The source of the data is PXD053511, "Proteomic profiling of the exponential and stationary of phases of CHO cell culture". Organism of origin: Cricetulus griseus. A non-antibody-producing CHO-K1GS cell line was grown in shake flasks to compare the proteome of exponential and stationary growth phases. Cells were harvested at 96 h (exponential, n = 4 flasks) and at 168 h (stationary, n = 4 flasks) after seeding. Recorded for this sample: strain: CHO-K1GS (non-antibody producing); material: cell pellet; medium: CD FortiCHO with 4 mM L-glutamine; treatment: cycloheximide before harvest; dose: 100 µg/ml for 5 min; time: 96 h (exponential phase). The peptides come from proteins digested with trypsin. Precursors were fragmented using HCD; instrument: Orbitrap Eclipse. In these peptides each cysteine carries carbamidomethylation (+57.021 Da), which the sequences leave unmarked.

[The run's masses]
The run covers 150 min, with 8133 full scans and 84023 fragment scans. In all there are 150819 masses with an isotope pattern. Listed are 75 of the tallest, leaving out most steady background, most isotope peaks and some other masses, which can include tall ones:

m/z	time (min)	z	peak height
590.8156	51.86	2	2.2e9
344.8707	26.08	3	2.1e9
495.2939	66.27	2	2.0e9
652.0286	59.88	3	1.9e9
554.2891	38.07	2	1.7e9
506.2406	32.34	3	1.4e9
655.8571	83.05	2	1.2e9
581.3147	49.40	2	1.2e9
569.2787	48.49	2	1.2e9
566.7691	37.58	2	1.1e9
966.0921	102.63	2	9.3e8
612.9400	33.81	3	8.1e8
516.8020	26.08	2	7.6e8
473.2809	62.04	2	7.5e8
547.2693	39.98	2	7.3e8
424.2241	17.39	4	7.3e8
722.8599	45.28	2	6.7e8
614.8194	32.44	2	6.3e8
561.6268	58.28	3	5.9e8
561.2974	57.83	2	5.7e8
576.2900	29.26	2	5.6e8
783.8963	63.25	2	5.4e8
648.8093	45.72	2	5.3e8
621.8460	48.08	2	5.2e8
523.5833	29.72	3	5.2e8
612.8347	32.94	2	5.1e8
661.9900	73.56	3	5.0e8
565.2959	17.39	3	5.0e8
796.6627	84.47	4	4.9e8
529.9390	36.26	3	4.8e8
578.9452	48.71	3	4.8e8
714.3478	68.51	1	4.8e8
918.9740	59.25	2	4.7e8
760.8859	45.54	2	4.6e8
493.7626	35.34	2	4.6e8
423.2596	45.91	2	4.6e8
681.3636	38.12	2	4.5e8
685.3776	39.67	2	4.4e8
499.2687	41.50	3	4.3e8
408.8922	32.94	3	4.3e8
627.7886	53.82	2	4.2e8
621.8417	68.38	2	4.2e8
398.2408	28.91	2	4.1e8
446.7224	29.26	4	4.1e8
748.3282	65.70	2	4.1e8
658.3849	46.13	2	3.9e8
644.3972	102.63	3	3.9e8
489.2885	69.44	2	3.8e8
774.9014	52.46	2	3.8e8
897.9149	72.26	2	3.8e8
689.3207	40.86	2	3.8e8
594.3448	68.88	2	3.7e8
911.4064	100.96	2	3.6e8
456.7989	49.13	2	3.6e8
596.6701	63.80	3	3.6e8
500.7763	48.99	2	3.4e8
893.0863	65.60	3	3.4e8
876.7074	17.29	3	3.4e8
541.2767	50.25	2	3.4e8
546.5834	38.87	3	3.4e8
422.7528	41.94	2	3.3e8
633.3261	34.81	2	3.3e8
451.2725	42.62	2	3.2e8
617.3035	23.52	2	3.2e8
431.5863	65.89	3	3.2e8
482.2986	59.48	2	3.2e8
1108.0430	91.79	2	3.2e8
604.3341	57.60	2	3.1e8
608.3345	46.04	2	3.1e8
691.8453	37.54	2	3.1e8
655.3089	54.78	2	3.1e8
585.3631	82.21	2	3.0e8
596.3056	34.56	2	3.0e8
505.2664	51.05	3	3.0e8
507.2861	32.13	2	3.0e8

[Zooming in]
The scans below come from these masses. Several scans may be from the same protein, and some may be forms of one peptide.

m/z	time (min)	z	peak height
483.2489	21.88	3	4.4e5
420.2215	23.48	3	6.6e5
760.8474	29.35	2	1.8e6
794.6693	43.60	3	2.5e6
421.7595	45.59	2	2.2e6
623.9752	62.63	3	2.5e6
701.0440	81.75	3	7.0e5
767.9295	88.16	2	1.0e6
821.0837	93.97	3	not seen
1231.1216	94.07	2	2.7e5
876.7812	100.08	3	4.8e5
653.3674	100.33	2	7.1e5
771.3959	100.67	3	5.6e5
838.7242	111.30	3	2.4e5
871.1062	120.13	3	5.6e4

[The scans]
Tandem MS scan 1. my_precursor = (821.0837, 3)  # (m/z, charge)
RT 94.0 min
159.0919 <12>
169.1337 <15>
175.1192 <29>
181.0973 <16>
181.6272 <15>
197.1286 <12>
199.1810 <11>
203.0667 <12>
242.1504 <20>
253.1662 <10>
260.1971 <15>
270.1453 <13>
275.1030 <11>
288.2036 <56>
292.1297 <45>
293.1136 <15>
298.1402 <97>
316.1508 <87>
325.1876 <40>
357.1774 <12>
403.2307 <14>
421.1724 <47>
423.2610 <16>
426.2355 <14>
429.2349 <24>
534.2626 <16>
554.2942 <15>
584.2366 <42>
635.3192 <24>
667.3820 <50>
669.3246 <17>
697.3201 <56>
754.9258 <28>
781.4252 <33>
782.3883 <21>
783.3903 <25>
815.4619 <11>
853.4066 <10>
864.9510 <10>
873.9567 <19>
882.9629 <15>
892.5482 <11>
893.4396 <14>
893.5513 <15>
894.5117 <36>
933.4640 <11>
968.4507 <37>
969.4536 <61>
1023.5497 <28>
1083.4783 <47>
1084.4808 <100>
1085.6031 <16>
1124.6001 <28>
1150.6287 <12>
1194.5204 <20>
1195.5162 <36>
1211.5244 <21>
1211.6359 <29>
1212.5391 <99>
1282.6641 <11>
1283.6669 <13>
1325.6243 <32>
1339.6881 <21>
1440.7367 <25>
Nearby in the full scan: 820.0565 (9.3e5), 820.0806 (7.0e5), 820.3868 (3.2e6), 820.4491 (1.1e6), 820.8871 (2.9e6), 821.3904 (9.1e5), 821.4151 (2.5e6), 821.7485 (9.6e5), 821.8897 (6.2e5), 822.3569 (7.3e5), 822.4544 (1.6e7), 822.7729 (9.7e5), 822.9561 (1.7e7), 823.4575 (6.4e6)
Labelled peaks: 260.1971: y2; 275.1030: b2-NH3; 292.1297: b2; 325.1876: internal PVQ; 357.1774: internal ELN; 421.1724: b3; 423.2610: y3; 426.2355: internal PVQT; 554.2942: y9-NH3 2+; 584.2366: b4; 667.3820: y5; 669.3246: a5; 697.3201: b5; 781.4252: y6; 873.9567: y16-H2O 2+; 882.9629: y16 2+; 893.4396: b7; 894.5117: y7; 1023.5497: y8; 1124.6001: y9; 1211.6359: y10; 1282.6641: y11; 1283.6669: y11 isotope; 1339.6881: y12; 1440.7367: y13
Proposed sequence: YQEYIPVQTGASTELNPFYLK (99%)
Protein: ATP-dependent RNA helicase DHX29 (DHX29, A0A061IH80)
Probably co-isolated: DSLLQDGEFTMDLR, 2+, precursor 820.39. Ions: 175.1192: y1; 203.0667: b2; 288.2036: y2; 316.1508: b3; 403.2307: y3; 429.2349: b4; 635.3192: y5; 782.3883: y6; 968.4507: y8; 1083.4783: y9

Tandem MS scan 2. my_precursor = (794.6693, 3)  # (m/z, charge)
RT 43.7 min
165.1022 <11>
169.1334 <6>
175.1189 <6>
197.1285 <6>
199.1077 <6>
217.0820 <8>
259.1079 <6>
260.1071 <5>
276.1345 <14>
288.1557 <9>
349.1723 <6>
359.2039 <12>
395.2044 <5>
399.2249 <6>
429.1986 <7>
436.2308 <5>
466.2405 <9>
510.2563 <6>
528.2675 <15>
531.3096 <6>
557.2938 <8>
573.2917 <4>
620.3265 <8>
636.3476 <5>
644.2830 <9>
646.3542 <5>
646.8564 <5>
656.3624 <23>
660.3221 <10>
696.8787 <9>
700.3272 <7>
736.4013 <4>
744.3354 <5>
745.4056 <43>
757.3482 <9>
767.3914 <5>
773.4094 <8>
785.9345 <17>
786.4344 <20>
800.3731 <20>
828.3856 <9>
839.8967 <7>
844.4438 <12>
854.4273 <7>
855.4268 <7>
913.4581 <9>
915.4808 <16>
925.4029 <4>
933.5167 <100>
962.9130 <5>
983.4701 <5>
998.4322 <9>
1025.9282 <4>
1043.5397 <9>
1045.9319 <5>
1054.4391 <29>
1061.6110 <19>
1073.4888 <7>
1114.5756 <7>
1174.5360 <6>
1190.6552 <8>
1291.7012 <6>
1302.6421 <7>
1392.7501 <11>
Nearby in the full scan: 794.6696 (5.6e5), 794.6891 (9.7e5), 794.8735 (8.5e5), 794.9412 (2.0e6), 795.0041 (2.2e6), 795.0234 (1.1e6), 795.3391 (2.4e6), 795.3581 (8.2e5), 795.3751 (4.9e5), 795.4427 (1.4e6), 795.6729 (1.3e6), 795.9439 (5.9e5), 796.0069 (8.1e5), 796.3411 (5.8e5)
Labelled peaks: 349.1723: y3; 395.2044: b4; 466.2405: b5; 620.3265: y6; 767.3914: y7; 854.4273: y8; 855.4268: y8 isotope; 925.4029: b9; 983.4701: y9
Proposed sequence: HGTVASQDEDDDEESFGTLSDK (90%)
Protein: Pentatricopeptide repeat-containing protein 1 (Ptcd1, G3I386)
Probably co-isolated: FQGPTCETCQTCLGVCAEHK, 3+, precursor 795.00. Ions: 276.1345: b2; 644.2830: y5; 800.3731: y7; 913.4581: y8; 1073.4888: y9; 1174.5360: y10

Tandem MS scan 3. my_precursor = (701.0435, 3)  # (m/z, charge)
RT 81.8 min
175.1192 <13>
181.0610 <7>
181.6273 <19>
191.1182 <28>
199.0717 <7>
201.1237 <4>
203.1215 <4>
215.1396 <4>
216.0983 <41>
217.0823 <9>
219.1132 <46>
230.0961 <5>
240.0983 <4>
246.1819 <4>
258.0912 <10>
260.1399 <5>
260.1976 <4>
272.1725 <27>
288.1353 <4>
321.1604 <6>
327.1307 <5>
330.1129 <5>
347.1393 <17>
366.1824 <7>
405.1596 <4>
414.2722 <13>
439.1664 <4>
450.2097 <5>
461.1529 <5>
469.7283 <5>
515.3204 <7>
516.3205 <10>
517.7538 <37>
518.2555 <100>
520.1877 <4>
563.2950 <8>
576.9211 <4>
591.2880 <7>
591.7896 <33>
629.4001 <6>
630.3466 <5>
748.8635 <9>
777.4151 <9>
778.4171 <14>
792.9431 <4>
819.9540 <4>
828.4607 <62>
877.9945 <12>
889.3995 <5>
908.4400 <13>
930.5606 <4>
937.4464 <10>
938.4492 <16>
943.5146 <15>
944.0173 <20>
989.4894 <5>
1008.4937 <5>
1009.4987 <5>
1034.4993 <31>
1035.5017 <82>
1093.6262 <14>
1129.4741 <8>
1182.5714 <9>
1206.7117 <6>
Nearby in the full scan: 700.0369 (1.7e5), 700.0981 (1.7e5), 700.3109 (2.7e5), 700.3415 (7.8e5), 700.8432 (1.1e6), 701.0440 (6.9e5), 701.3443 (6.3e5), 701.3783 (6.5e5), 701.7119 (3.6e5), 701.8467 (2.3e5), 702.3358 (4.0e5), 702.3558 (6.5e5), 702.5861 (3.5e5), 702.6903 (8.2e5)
Labelled peaks: 199.0717: b2-NH3; 216.0983: b2; 260.1976: y2; 330.1129: b3-NH3; 347.1393: b3; 450.2097: internal PNTH; 516.3205: y5; 563.2950: internal PNTHI; 629.4001: y6; 819.9540: y15-NH3 2+; 828.4607: y15 2+; 877.9945: y16 2+; 930.5606: y9; 943.5146: y17 2+; 944.0173: y17 2+ isotope; 1008.4937: b9; 1009.4987: b9 isotope; 1093.6262: y10; 1206.7117: y11
Proposed sequence: SQMVPNTHIYSTLINAALK (99%)
Protein: Pentatricopeptide repeat-containing protein 1 (Ptcd1, G3I386)
Probably co-isolated: AFFPCFDTPAVK, 2+, precursor 700.34. Ions: 219.1132: b2; 246.1819: y2; 366.1824: b3; 414.2722: y4; 515.3204: y5; 630.3466: y6; 777.4151: y7; 937.4464: y8; 1034.4993: y9

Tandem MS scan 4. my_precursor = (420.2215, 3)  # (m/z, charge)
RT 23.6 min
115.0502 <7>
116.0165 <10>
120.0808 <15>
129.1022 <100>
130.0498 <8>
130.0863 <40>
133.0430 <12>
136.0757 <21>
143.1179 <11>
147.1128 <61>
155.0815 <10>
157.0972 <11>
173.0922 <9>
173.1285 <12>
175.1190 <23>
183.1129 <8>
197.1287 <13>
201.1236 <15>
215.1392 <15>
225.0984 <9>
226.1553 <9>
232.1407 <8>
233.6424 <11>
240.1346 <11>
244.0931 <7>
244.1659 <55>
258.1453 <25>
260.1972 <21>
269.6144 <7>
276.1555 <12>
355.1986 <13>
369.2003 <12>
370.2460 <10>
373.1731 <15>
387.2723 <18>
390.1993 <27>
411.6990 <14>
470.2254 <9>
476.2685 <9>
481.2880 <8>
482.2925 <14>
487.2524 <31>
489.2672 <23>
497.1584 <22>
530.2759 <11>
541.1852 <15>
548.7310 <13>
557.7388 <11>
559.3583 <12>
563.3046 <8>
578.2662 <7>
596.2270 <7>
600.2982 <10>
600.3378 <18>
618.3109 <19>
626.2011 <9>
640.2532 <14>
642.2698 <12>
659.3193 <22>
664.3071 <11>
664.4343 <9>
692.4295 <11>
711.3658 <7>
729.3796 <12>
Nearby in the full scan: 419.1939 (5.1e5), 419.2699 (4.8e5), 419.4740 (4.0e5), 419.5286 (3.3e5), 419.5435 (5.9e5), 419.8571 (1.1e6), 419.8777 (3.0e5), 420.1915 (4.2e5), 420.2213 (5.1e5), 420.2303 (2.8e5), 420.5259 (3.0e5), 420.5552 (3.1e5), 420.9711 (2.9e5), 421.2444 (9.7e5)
Labelled peaks: 129.1022: y1-H2O; 130.0863: y1-NH3; 133.0430: immonium C(cam); 147.1128: y1; 226.1553: y2-H2O; 244.1659: y2; 355.1986: y3-H2O; 370.2460: b4; 470.2254: y4-NH3; 487.2524: y4; 530.2759: b5; 600.3378: y5; 659.3193: b6; 711.3658: y6-H2O; 729.3796: y6
Proposed sequence: KIGACELNEPK (99%)
Protein: ATP-dependent RNA helicase DHX29 (DHX29, A0A061IH80)

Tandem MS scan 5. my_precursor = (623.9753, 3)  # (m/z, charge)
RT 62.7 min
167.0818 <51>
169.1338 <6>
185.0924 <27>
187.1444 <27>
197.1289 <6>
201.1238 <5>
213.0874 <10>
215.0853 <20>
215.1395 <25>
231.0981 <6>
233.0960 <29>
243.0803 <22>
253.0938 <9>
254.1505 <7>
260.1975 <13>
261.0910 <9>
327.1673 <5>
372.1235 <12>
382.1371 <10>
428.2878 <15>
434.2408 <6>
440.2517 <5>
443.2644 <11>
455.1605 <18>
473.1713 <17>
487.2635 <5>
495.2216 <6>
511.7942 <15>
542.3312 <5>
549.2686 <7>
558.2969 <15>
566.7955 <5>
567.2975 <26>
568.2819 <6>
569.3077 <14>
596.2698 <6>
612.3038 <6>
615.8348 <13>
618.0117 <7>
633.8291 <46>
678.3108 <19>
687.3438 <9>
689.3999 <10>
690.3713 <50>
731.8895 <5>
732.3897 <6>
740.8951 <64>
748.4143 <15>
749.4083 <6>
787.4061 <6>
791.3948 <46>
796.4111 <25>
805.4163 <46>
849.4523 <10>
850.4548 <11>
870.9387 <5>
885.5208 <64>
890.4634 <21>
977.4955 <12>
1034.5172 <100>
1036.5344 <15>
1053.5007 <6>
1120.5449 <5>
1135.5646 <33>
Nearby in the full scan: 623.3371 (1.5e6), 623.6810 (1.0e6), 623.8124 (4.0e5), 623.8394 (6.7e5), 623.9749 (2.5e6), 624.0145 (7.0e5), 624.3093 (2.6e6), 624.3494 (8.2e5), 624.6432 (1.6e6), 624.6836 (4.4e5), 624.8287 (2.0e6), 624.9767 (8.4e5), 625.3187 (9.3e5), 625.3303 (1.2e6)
Labelled peaks: 169.1338: internal PV-CO; 187.1444: internal TL-CO; 197.1289: internal PV; 213.0874: internal ET-H2O; 215.1395: internal TL; 231.0981: internal ET; 233.0960: a2; 243.0803: b2-H2O; 253.0938: internal DH; 260.1975: y2; 261.0910: b2; 372.1235: b3-H2O; 382.1371: internal EDH; 428.2878: y4; 443.2644: y8 2+; 473.1713: b4-H2O; 495.2216: internal LEDH; 511.7942: y9 2+; 542.3312: y5; 569.3077: y10 2+; 633.8291: y11 2+; 689.3999: y6; 690.3713: y12 2+; 731.8895: y13-H2O 2+; 732.3897: y13-H2O 2+ isotope; 740.8951: y13 2+; 796.4111: y14-H2O 2+; 805.4163: y14 2+; 870.9387: y15 2+; 885.5208: y8
Proposed sequence: EMETLEDHPVFNPAIK (99%)
Protein: ATP-dependent RNA helicase DHX29 (DHX29, A0A061IH80)

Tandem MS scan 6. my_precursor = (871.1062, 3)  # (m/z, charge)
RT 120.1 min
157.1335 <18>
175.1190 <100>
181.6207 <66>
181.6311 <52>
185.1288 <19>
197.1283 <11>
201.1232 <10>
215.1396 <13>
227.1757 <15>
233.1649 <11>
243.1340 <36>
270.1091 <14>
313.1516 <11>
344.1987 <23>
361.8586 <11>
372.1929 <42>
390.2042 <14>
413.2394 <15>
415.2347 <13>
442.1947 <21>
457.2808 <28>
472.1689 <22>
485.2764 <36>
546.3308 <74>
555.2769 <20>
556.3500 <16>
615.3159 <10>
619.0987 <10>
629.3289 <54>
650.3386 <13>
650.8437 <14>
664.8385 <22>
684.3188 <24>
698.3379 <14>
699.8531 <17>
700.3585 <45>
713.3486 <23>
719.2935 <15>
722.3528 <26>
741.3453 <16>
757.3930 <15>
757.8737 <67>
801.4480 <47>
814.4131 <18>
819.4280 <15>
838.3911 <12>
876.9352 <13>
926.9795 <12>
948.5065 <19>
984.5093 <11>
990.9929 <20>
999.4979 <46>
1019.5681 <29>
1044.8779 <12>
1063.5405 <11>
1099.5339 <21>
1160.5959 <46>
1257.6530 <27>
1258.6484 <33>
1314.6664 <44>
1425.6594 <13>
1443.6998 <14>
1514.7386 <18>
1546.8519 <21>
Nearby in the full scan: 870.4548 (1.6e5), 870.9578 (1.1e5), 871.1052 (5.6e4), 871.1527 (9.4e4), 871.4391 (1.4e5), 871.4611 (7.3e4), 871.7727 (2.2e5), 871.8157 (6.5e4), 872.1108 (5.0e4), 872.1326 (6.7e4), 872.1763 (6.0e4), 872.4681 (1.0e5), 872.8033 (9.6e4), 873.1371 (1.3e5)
Labelled peaks: 175.1190: y1; 197.1283: a2; 313.1516: internal PSQ; 344.1987: a3; 372.1929: b3; 390.2042: internal FLE; 442.1947: internal EPSQ; 457.2808: y4-NH3; 485.2764: b4; 555.2769: internal PSQEL; 629.3289: y11 2+; 684.3188: internal PSQELE; 713.3486: y13-H2O 2+; 722.3528: y13 2+; 801.4480: y7; 948.5065: y8; 990.9929: y18-NH3 2+; 999.4979: y18 2+; 1063.5405: y9; 1160.5959: y10; 1257.6530: y11; 1258.6484: y11 isotope; 1314.6664: y12; 1443.6998: y13
Proposed sequence: (-17.03)-QLFLEPSQELEGPPDFPETVVTR (99%)
Protein: Pentatricopeptide repeat-containing protein 1 (Ptcd1, G3I386)

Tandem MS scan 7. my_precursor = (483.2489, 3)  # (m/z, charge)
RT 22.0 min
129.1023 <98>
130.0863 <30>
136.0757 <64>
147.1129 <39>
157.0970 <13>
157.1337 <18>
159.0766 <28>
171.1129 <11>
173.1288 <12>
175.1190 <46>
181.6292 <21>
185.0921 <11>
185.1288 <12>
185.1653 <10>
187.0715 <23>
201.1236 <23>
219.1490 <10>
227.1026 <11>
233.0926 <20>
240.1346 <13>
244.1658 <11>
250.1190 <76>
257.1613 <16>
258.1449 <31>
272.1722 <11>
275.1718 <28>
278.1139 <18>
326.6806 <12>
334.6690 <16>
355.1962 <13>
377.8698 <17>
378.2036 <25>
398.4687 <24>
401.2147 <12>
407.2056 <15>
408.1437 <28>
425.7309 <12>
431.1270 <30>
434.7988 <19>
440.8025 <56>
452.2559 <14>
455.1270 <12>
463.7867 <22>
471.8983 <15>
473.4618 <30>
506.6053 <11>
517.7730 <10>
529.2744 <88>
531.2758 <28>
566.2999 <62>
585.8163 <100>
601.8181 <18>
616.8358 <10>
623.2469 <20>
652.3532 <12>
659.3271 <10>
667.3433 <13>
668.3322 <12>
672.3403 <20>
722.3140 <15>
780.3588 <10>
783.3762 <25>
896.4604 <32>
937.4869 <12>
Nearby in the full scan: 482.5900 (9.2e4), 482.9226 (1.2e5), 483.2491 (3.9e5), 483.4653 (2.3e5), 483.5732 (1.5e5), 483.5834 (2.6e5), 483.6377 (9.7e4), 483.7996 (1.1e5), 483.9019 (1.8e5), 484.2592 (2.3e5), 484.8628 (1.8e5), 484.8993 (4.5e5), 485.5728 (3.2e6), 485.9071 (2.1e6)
Labelled peaks: 129.1023: y1-H2O; 130.0863: y1-NH3; 136.0757: immonium Y; 147.1129: y1; 250.1190: a2; 257.1613: y2-H2O; 258.1449: y2-NH3; 275.1718: y2; 278.1139: b2; 529.2744: y10 2+; 585.8163: y11 2+; 667.3433: y12 2+
Proposed sequence: NYLGNRPVGSDQK (90%)
Protein: UHRF1-binding protein 1-like isoform X1 (Uhrf1bp1l, A0A9J7F653)

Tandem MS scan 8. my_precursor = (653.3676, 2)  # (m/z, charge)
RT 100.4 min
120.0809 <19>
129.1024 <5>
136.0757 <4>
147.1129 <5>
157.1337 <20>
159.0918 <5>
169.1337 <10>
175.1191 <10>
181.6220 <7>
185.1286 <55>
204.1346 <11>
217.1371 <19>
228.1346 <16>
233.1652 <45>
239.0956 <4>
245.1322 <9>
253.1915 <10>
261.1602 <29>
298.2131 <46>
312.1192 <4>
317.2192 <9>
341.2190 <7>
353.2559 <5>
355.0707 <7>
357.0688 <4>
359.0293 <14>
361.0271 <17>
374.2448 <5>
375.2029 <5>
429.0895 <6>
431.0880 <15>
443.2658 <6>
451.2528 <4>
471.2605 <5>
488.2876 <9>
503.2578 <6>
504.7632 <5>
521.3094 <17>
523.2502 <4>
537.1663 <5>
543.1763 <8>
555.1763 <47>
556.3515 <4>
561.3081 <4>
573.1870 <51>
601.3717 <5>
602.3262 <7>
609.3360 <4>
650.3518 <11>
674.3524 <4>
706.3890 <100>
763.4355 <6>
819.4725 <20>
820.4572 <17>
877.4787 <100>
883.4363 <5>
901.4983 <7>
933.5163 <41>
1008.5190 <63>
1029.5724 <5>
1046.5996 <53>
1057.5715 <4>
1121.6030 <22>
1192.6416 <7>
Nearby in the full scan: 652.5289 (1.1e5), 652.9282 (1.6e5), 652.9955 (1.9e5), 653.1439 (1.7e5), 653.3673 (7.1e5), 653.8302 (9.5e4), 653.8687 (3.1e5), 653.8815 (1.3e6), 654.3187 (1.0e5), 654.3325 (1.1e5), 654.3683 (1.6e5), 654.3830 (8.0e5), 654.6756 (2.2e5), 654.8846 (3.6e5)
Labelled peaks: 120.0809: immonium F; 129.1024: y1-H2O; 147.1129: y1; 157.1337: a2; 185.1286: b2; 204.1346: y2; 228.1346: internal GGL; 298.2131: b3; 317.2192: y3; 375.2029: internal GFLG; 504.7632: y10 2+; 521.3094: y5; 561.3081: y11 2+; 650.3518: y6; 763.4355: y7; 820.4572: y8; 877.4787: y9; 1008.5190: y10; 1121.6030: y11; 1192.6416: y12
Proposed sequence: LALMGGLEGFLGK (99%)
Protein: Pentatricopeptide repeat-containing protein 1 (Ptcd1, G3I386)
Probably co-isolated: FILNLPTFSVR, 2+, precursor 653.88. Ions: 175.1191: y1; 261.1602: b2; 374.2448: b3; 488.2876: b4; 601.3717: b5; 609.3360: y5; 706.3890: y6; 819.4725: y7; 933.5163: y8; 1046.5996: y9

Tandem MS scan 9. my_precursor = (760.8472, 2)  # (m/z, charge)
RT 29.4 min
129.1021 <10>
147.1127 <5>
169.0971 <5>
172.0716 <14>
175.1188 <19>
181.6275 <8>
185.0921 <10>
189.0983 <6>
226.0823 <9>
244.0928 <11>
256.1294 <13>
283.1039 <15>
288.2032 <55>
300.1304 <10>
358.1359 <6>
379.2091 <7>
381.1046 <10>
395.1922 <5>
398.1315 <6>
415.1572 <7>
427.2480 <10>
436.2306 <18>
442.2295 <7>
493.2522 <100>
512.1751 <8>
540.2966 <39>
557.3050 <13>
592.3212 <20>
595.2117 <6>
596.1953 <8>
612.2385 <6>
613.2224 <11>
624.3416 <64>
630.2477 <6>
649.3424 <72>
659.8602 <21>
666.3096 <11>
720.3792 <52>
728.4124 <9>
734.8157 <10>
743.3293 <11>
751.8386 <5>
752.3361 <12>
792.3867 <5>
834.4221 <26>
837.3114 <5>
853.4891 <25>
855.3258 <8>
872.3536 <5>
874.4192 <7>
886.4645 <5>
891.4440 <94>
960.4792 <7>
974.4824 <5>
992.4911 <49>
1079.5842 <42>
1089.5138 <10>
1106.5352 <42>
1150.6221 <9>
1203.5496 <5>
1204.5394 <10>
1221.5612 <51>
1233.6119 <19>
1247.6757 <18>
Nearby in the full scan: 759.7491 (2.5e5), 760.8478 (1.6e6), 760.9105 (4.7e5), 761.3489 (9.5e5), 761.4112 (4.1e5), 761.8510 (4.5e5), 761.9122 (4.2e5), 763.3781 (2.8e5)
Labelled peaks: 172.0716: b2; 175.1188: y1; 244.0928: internal QD; 283.1039: b3-NH3; 300.1304: b3; 358.1359: internal NQD; 379.2091: y3; 398.1315: b4-NH3; 415.1572: b4; 436.2306: y4; 493.2522: y5; 512.1751: b5-NH3; 592.3212: y6; 612.2385: b6-H2O; 613.2224: b6-NH3; 630.2477: b6; 649.3424: y7; 666.3096: y14-H2O 2+; 720.3792: y8; 751.8386: parent-H2O 2+; 752.3361: parent-NH3 2+; 834.4221: y9; 855.3258: b9-NH3; 872.3536: b9; 874.4192: y10-NH3; 891.4440: y10; 974.4824: y11-H2O; 992.4911: y11; 1089.5138: y12-NH3; 1106.5352: y12; 1203.5496: y13-H2O; 1204.5394: y13-NH3; 1221.5612: y13
Proposed sequence: GNQDNTGNAGVGGGFR (99%)
Protein: Pentatricopeptide repeat-containing protein 1 (Ptcd1, G3I386)

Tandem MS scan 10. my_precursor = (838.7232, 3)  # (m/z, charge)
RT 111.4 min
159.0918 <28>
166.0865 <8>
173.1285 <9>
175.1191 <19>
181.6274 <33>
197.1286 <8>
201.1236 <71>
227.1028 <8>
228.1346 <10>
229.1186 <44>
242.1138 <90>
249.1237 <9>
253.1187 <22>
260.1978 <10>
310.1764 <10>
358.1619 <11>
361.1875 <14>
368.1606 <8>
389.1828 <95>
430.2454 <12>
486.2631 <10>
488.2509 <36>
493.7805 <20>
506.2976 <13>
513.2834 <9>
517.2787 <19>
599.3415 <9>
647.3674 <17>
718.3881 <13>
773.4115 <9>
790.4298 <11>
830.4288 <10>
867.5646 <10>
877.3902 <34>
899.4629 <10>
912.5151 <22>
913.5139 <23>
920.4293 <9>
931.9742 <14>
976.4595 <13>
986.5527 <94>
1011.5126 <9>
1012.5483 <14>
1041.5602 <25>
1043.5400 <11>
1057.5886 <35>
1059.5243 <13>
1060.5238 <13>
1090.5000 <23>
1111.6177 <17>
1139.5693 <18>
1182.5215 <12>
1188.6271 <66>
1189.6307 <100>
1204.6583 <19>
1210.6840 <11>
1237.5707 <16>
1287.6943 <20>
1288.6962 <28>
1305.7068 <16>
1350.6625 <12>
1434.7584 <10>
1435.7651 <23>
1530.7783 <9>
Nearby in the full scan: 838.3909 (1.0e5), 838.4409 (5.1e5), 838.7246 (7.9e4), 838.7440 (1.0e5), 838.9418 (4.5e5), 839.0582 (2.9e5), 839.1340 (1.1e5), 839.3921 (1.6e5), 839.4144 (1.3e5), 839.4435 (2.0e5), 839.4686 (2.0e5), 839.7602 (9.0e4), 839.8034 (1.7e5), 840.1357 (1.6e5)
Labelled peaks: 159.0918: immonium W; 201.1236: a2; 229.1186: b2; 358.1619: b3; 361.1875: internal FNV; 430.2454: y3; 517.2787: y4; 877.3902: y7; 976.4595: y8; 1090.5000: y9; 1237.5707: y10; 1350.6625: y11
Proposed sequence: DLEPSDATYTALFNVCAESPWK (90%)
Protein: Pentatricopeptide repeat-containing protein 1 (Ptcd1, G3I386)
Probably co-isolated: VETGVLKPGMVVTFAPVNVTTEVK, 3+, precursor 839.14. Ions: 599.3415: b6; 790.4298: y7; 986.5527: y9; 1012.5483: b10; 1057.5886: y10; 1111.6177: b11; 1204.6583: y11; 1210.6840: b12; 1305.7068: y12

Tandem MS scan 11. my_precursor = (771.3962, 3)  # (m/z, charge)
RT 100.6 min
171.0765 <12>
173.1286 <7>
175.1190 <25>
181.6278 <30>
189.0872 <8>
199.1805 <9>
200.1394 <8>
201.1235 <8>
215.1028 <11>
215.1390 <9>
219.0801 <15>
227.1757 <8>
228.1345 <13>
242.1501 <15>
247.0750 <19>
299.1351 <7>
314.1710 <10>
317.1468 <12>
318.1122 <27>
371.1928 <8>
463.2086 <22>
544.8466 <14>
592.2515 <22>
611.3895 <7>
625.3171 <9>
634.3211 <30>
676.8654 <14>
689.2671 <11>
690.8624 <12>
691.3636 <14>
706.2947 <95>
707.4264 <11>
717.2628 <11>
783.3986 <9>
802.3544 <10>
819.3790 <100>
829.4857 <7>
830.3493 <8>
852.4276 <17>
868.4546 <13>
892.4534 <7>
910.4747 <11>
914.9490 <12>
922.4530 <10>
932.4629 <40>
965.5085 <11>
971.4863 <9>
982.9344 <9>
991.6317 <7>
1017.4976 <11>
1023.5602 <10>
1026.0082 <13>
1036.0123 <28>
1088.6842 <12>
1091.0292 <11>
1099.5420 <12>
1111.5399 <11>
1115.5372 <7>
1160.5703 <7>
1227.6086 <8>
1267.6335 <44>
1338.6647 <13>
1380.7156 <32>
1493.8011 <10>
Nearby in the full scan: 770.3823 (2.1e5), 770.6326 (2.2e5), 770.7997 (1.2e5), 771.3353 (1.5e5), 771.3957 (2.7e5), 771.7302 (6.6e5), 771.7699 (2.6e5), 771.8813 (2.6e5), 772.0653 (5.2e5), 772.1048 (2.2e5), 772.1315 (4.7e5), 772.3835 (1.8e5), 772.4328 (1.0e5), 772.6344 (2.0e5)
Labelled peaks: 171.0765: b2-H2O; 175.1190: y1; 189.0872: b2; 199.1805: internal LL-CO; 200.1394: internal QV-CO; 227.1757: internal LL; 228.1345: internal QV; 299.1351: b3-H2O; 317.1468: b3; 463.2086: y4; 592.2515: y5; 625.3171: b11-H2O 2+; 634.3211: b11 2+; 689.2671: y6-NH3; 690.8624: b12 2+; 691.3636: b12 2+ isotope; 706.2947: y6; 802.3544: y7-NH3; 819.3790: y7; 910.4747: b8; 932.4629: y8; 1023.5602: b9; 1160.5703: y10; 1267.6335: b11; 1380.7156: b12; 1493.8011: b13
Proposed sequence: STQVPHFLLEDLLLNECGAR (99%)
Protein: ATP-dependent RNA helicase DHX29 (DHX29, A0A061IH80)

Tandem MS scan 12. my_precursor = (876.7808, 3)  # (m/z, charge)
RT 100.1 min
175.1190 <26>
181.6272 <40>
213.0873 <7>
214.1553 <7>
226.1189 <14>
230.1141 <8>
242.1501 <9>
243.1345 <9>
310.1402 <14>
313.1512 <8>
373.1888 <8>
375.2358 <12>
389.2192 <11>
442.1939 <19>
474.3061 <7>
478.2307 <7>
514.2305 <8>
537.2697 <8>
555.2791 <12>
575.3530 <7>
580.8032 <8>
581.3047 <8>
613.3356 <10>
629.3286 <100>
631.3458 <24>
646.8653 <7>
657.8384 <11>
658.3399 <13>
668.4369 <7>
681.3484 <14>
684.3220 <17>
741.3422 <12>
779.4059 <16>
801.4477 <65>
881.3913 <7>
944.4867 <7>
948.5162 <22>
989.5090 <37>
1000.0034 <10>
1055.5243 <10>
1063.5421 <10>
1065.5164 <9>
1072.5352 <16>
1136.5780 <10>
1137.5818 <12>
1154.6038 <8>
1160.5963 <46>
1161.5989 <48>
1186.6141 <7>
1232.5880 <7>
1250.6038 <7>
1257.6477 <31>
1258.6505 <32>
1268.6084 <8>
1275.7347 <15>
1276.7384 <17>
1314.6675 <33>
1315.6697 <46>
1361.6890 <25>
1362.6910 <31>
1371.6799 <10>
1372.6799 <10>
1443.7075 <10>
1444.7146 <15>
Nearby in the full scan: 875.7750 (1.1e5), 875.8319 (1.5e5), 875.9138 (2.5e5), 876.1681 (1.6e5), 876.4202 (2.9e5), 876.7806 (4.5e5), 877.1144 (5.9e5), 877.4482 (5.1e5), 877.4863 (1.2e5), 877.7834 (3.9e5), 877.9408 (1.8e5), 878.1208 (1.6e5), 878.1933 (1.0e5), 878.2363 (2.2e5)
Relative to scan 6, the neutral mass is about 17.02 Da heavier. Shared peaks include scan 6's y1, y7, y8, y9, y10, y11, y11 2+ and y13. Shifted by that mass: that scan's b3 to 389.2192.
Labelled peaks: 175.1190: y1; 213.0873: internal PD; 214.1553: a2; 242.1501: b2; 243.1345: internal LE; 310.1402: internal PPD; 313.1512: internal PSQ; 375.2358: y3; 389.2192: b3; 442.1939: internal EPSQ; 474.3061: y4; 555.2791: internal PSQEL; 575.3530: y5; 580.8032: y10 2+; 581.3047: y10 2+ isotope; 613.3356: b5-H2O; 629.3286: y11 2+; 631.3458: b5; 657.8384: y12 2+; 658.3399: y12 2+ isotope; 684.3220: internal PSQELE; 801.4477: y7; 948.5162: y8; 1063.5421: y9; 1072.5352: b9; 1160.5963: y10; 1161.5989: y10 isotope; 1257.6477: y11; 1258.6505: y11 isotope; 1314.6675: b11; 1315.6697: b11 isotope; 1371.6799: b12; 1372.6799: b12 isotope; 1443.7075: y13; 1444.7146: y13 isotope
Proposed sequence: QLFLEPSQELEGPPDFPETVVTR (99%)
Protein: Pentatricopeptide repeat-containing protein 1 (Ptcd1, G3I386)

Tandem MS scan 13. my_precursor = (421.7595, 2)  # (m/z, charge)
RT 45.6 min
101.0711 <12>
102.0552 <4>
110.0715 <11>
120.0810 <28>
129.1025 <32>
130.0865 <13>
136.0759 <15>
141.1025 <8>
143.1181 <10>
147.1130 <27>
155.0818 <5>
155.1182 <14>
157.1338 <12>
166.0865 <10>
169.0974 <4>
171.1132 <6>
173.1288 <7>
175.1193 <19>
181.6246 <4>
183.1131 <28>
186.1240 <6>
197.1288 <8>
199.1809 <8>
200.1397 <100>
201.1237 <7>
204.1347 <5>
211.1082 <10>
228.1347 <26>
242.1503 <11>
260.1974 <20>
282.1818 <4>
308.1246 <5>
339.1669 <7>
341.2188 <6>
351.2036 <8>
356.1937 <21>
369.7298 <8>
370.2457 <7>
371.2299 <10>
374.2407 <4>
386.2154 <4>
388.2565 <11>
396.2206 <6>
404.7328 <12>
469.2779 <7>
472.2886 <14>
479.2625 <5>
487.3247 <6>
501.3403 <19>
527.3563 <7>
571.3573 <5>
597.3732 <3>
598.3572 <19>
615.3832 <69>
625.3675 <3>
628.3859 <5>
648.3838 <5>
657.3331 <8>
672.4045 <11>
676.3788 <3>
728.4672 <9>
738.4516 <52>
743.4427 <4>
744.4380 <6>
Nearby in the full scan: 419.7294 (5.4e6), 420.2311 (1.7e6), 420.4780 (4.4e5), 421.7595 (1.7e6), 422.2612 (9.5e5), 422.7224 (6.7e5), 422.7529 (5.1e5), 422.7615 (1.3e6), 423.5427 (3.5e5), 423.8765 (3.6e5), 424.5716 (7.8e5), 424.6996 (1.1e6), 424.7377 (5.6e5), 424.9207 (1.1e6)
Labelled peaks: 101.0711: immonium Q; 129.1025: y1-H2O; 130.0865: y1-NH3; 147.1130: y1; 200.1397: a2; 211.1082: b2-NH3; 228.1347: b2; 260.1974: y2; 341.2188: internal LNL; 356.1937: internal NLQ; 370.2457: y3-H2O; 371.2299: y3-NH3; 388.2565: y3; 469.2779: internal LNLQ; 501.3403: y4; 598.3572: y5-NH3; 615.3832: y5; 728.4672: y6
Proposed sequence: NLNLQLK (65%) / NLQLNLK (25%)
More than one sequence is compatible with the scan.

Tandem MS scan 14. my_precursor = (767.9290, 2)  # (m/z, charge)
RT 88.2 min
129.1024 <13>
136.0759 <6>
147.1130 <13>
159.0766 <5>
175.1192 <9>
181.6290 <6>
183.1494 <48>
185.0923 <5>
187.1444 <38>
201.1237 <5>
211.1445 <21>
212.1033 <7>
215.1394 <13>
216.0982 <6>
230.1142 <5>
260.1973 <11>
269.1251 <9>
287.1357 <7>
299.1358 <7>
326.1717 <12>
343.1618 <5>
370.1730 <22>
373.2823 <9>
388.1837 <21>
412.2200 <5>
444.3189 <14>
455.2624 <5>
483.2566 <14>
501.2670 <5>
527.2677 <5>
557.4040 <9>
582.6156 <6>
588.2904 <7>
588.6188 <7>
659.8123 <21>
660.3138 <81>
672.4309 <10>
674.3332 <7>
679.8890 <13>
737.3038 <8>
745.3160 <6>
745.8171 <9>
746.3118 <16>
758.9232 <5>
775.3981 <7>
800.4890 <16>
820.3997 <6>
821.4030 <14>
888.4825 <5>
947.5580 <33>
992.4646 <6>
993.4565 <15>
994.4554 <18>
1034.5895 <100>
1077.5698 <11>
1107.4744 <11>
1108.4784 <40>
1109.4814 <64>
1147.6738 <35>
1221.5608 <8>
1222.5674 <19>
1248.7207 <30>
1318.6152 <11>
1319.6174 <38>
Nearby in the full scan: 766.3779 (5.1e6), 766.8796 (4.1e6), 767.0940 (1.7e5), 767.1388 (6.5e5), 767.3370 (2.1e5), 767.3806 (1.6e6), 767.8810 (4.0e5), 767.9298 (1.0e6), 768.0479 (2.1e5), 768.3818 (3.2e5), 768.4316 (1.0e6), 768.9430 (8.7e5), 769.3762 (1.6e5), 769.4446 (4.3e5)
Labelled peaks: 129.1024: y1-H2O; 147.1130: y1; 159.0766: b2; 260.1973: y2; 269.1251: b3-H2O; 287.1357: b3; 370.1730: b4-H2O; 373.2823: y3; 388.1837: b4; 444.3189: y4; 483.2566: b5-H2O; 501.2670: b5; 557.4040: y5; 672.4309: y6; 679.8890: y12-H2O 2+; 758.9232: parent-H2O 2+; 800.4890: y7; 947.5580: y8; 1034.5895: y9; 1147.6738: y10; 1248.7207: y11
Proposed sequence: ASQTLSFQDIALLK (99%)
Protein: ATP-dependent RNA helicase DHX29 (DHX29, A0A061IH80)

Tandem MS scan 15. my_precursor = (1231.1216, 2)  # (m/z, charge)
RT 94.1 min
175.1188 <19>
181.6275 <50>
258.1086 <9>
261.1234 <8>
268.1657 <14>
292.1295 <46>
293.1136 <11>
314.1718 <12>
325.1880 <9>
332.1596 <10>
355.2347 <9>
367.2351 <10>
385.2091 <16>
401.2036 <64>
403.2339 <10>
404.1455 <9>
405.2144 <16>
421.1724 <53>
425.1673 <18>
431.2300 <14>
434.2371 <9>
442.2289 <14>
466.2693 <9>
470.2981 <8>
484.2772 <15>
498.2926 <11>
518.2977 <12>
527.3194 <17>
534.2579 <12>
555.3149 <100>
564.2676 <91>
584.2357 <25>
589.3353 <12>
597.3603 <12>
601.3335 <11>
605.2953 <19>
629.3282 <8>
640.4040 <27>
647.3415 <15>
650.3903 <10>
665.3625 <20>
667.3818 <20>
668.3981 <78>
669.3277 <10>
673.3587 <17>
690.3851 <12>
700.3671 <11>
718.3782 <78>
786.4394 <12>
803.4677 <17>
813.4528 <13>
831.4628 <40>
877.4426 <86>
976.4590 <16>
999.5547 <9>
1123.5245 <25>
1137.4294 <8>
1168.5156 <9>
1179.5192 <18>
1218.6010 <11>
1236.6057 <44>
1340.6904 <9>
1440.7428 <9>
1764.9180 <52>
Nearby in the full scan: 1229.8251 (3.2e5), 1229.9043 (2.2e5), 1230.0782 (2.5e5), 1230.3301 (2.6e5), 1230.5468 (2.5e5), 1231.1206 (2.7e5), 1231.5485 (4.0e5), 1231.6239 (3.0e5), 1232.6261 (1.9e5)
The same neutral mass as scan 1, at another charge and at about the same time. Shared peaks include scan 1's b2, b3, b4, y5 and y13.
Labelled peaks: 292.1295: b2; 404.1455: b3-NH3; 421.1724: b3; 584.2357: b4; 667.3818: y5; 1440.7428: y13; 1764.9180: y16
Proposed sequence: YQEYIPVQTGASTELNPFYLK (90%)
Protein: ATP-dependent RNA helicase DHX29 (DHX29, A0A061IH80)

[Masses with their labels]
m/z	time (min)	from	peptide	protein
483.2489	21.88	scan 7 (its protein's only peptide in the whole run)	NYLGNRPVGSDQK	Uhrf1bp1l (rests on one peptide)
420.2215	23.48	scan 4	KIGACELNEPK	DHX29
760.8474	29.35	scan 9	GNQDNTGNAGVGGGFR	Ptcd1
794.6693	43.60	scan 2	HGTVASQDEDDDEESFGTLSDK	Ptcd1
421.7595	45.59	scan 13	NLNLQLK (uncertain)	-
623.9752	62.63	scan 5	EMETLEDHPVFNPAIK	DHX29
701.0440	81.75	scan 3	SQMVPNTHIYSTLINAALK	Ptcd1
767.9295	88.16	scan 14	ASQTLSFQDIALLK	DHX29
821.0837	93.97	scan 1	YQEYIPVQTGASTELNPFYLK	DHX29
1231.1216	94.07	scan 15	YQEYIPVQTGASTELNPFYLK	DHX29
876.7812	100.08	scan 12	QLFLEPSQELEGPPDFPETVVTR	Ptcd1
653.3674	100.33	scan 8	LALMGGLEGFLGK	Ptcd1
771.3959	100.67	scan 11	STQVPHFLLEDLLLNECGAR	DHX29
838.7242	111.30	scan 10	DLEPSDATYTALFNVCAESPWK	Ptcd1
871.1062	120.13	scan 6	(-17.03)-QLFLEPSQELEGPPDFPETVVTR	Ptcd1

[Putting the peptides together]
- Scans 1, 4, 5, 11, 14 and 15: 5 peptides of ATP-dependent RNA helicase DHX29 (DHX29, A0A061IH80). These scans cover residues 300-315, 601-620, 807-827, 1054-1064 and 1203-1216 of its 1405 residues.
- Scans 2, 3, 6, 8, 9, 10 and 12: 6 peptides of Pentatricopeptide repeat-containing protein 1 (Ptcd1, G3I386). These scans cover residues 78-99, 207-228, 390-412, 469-481, 585-603 and 687-702 of its 704 residues.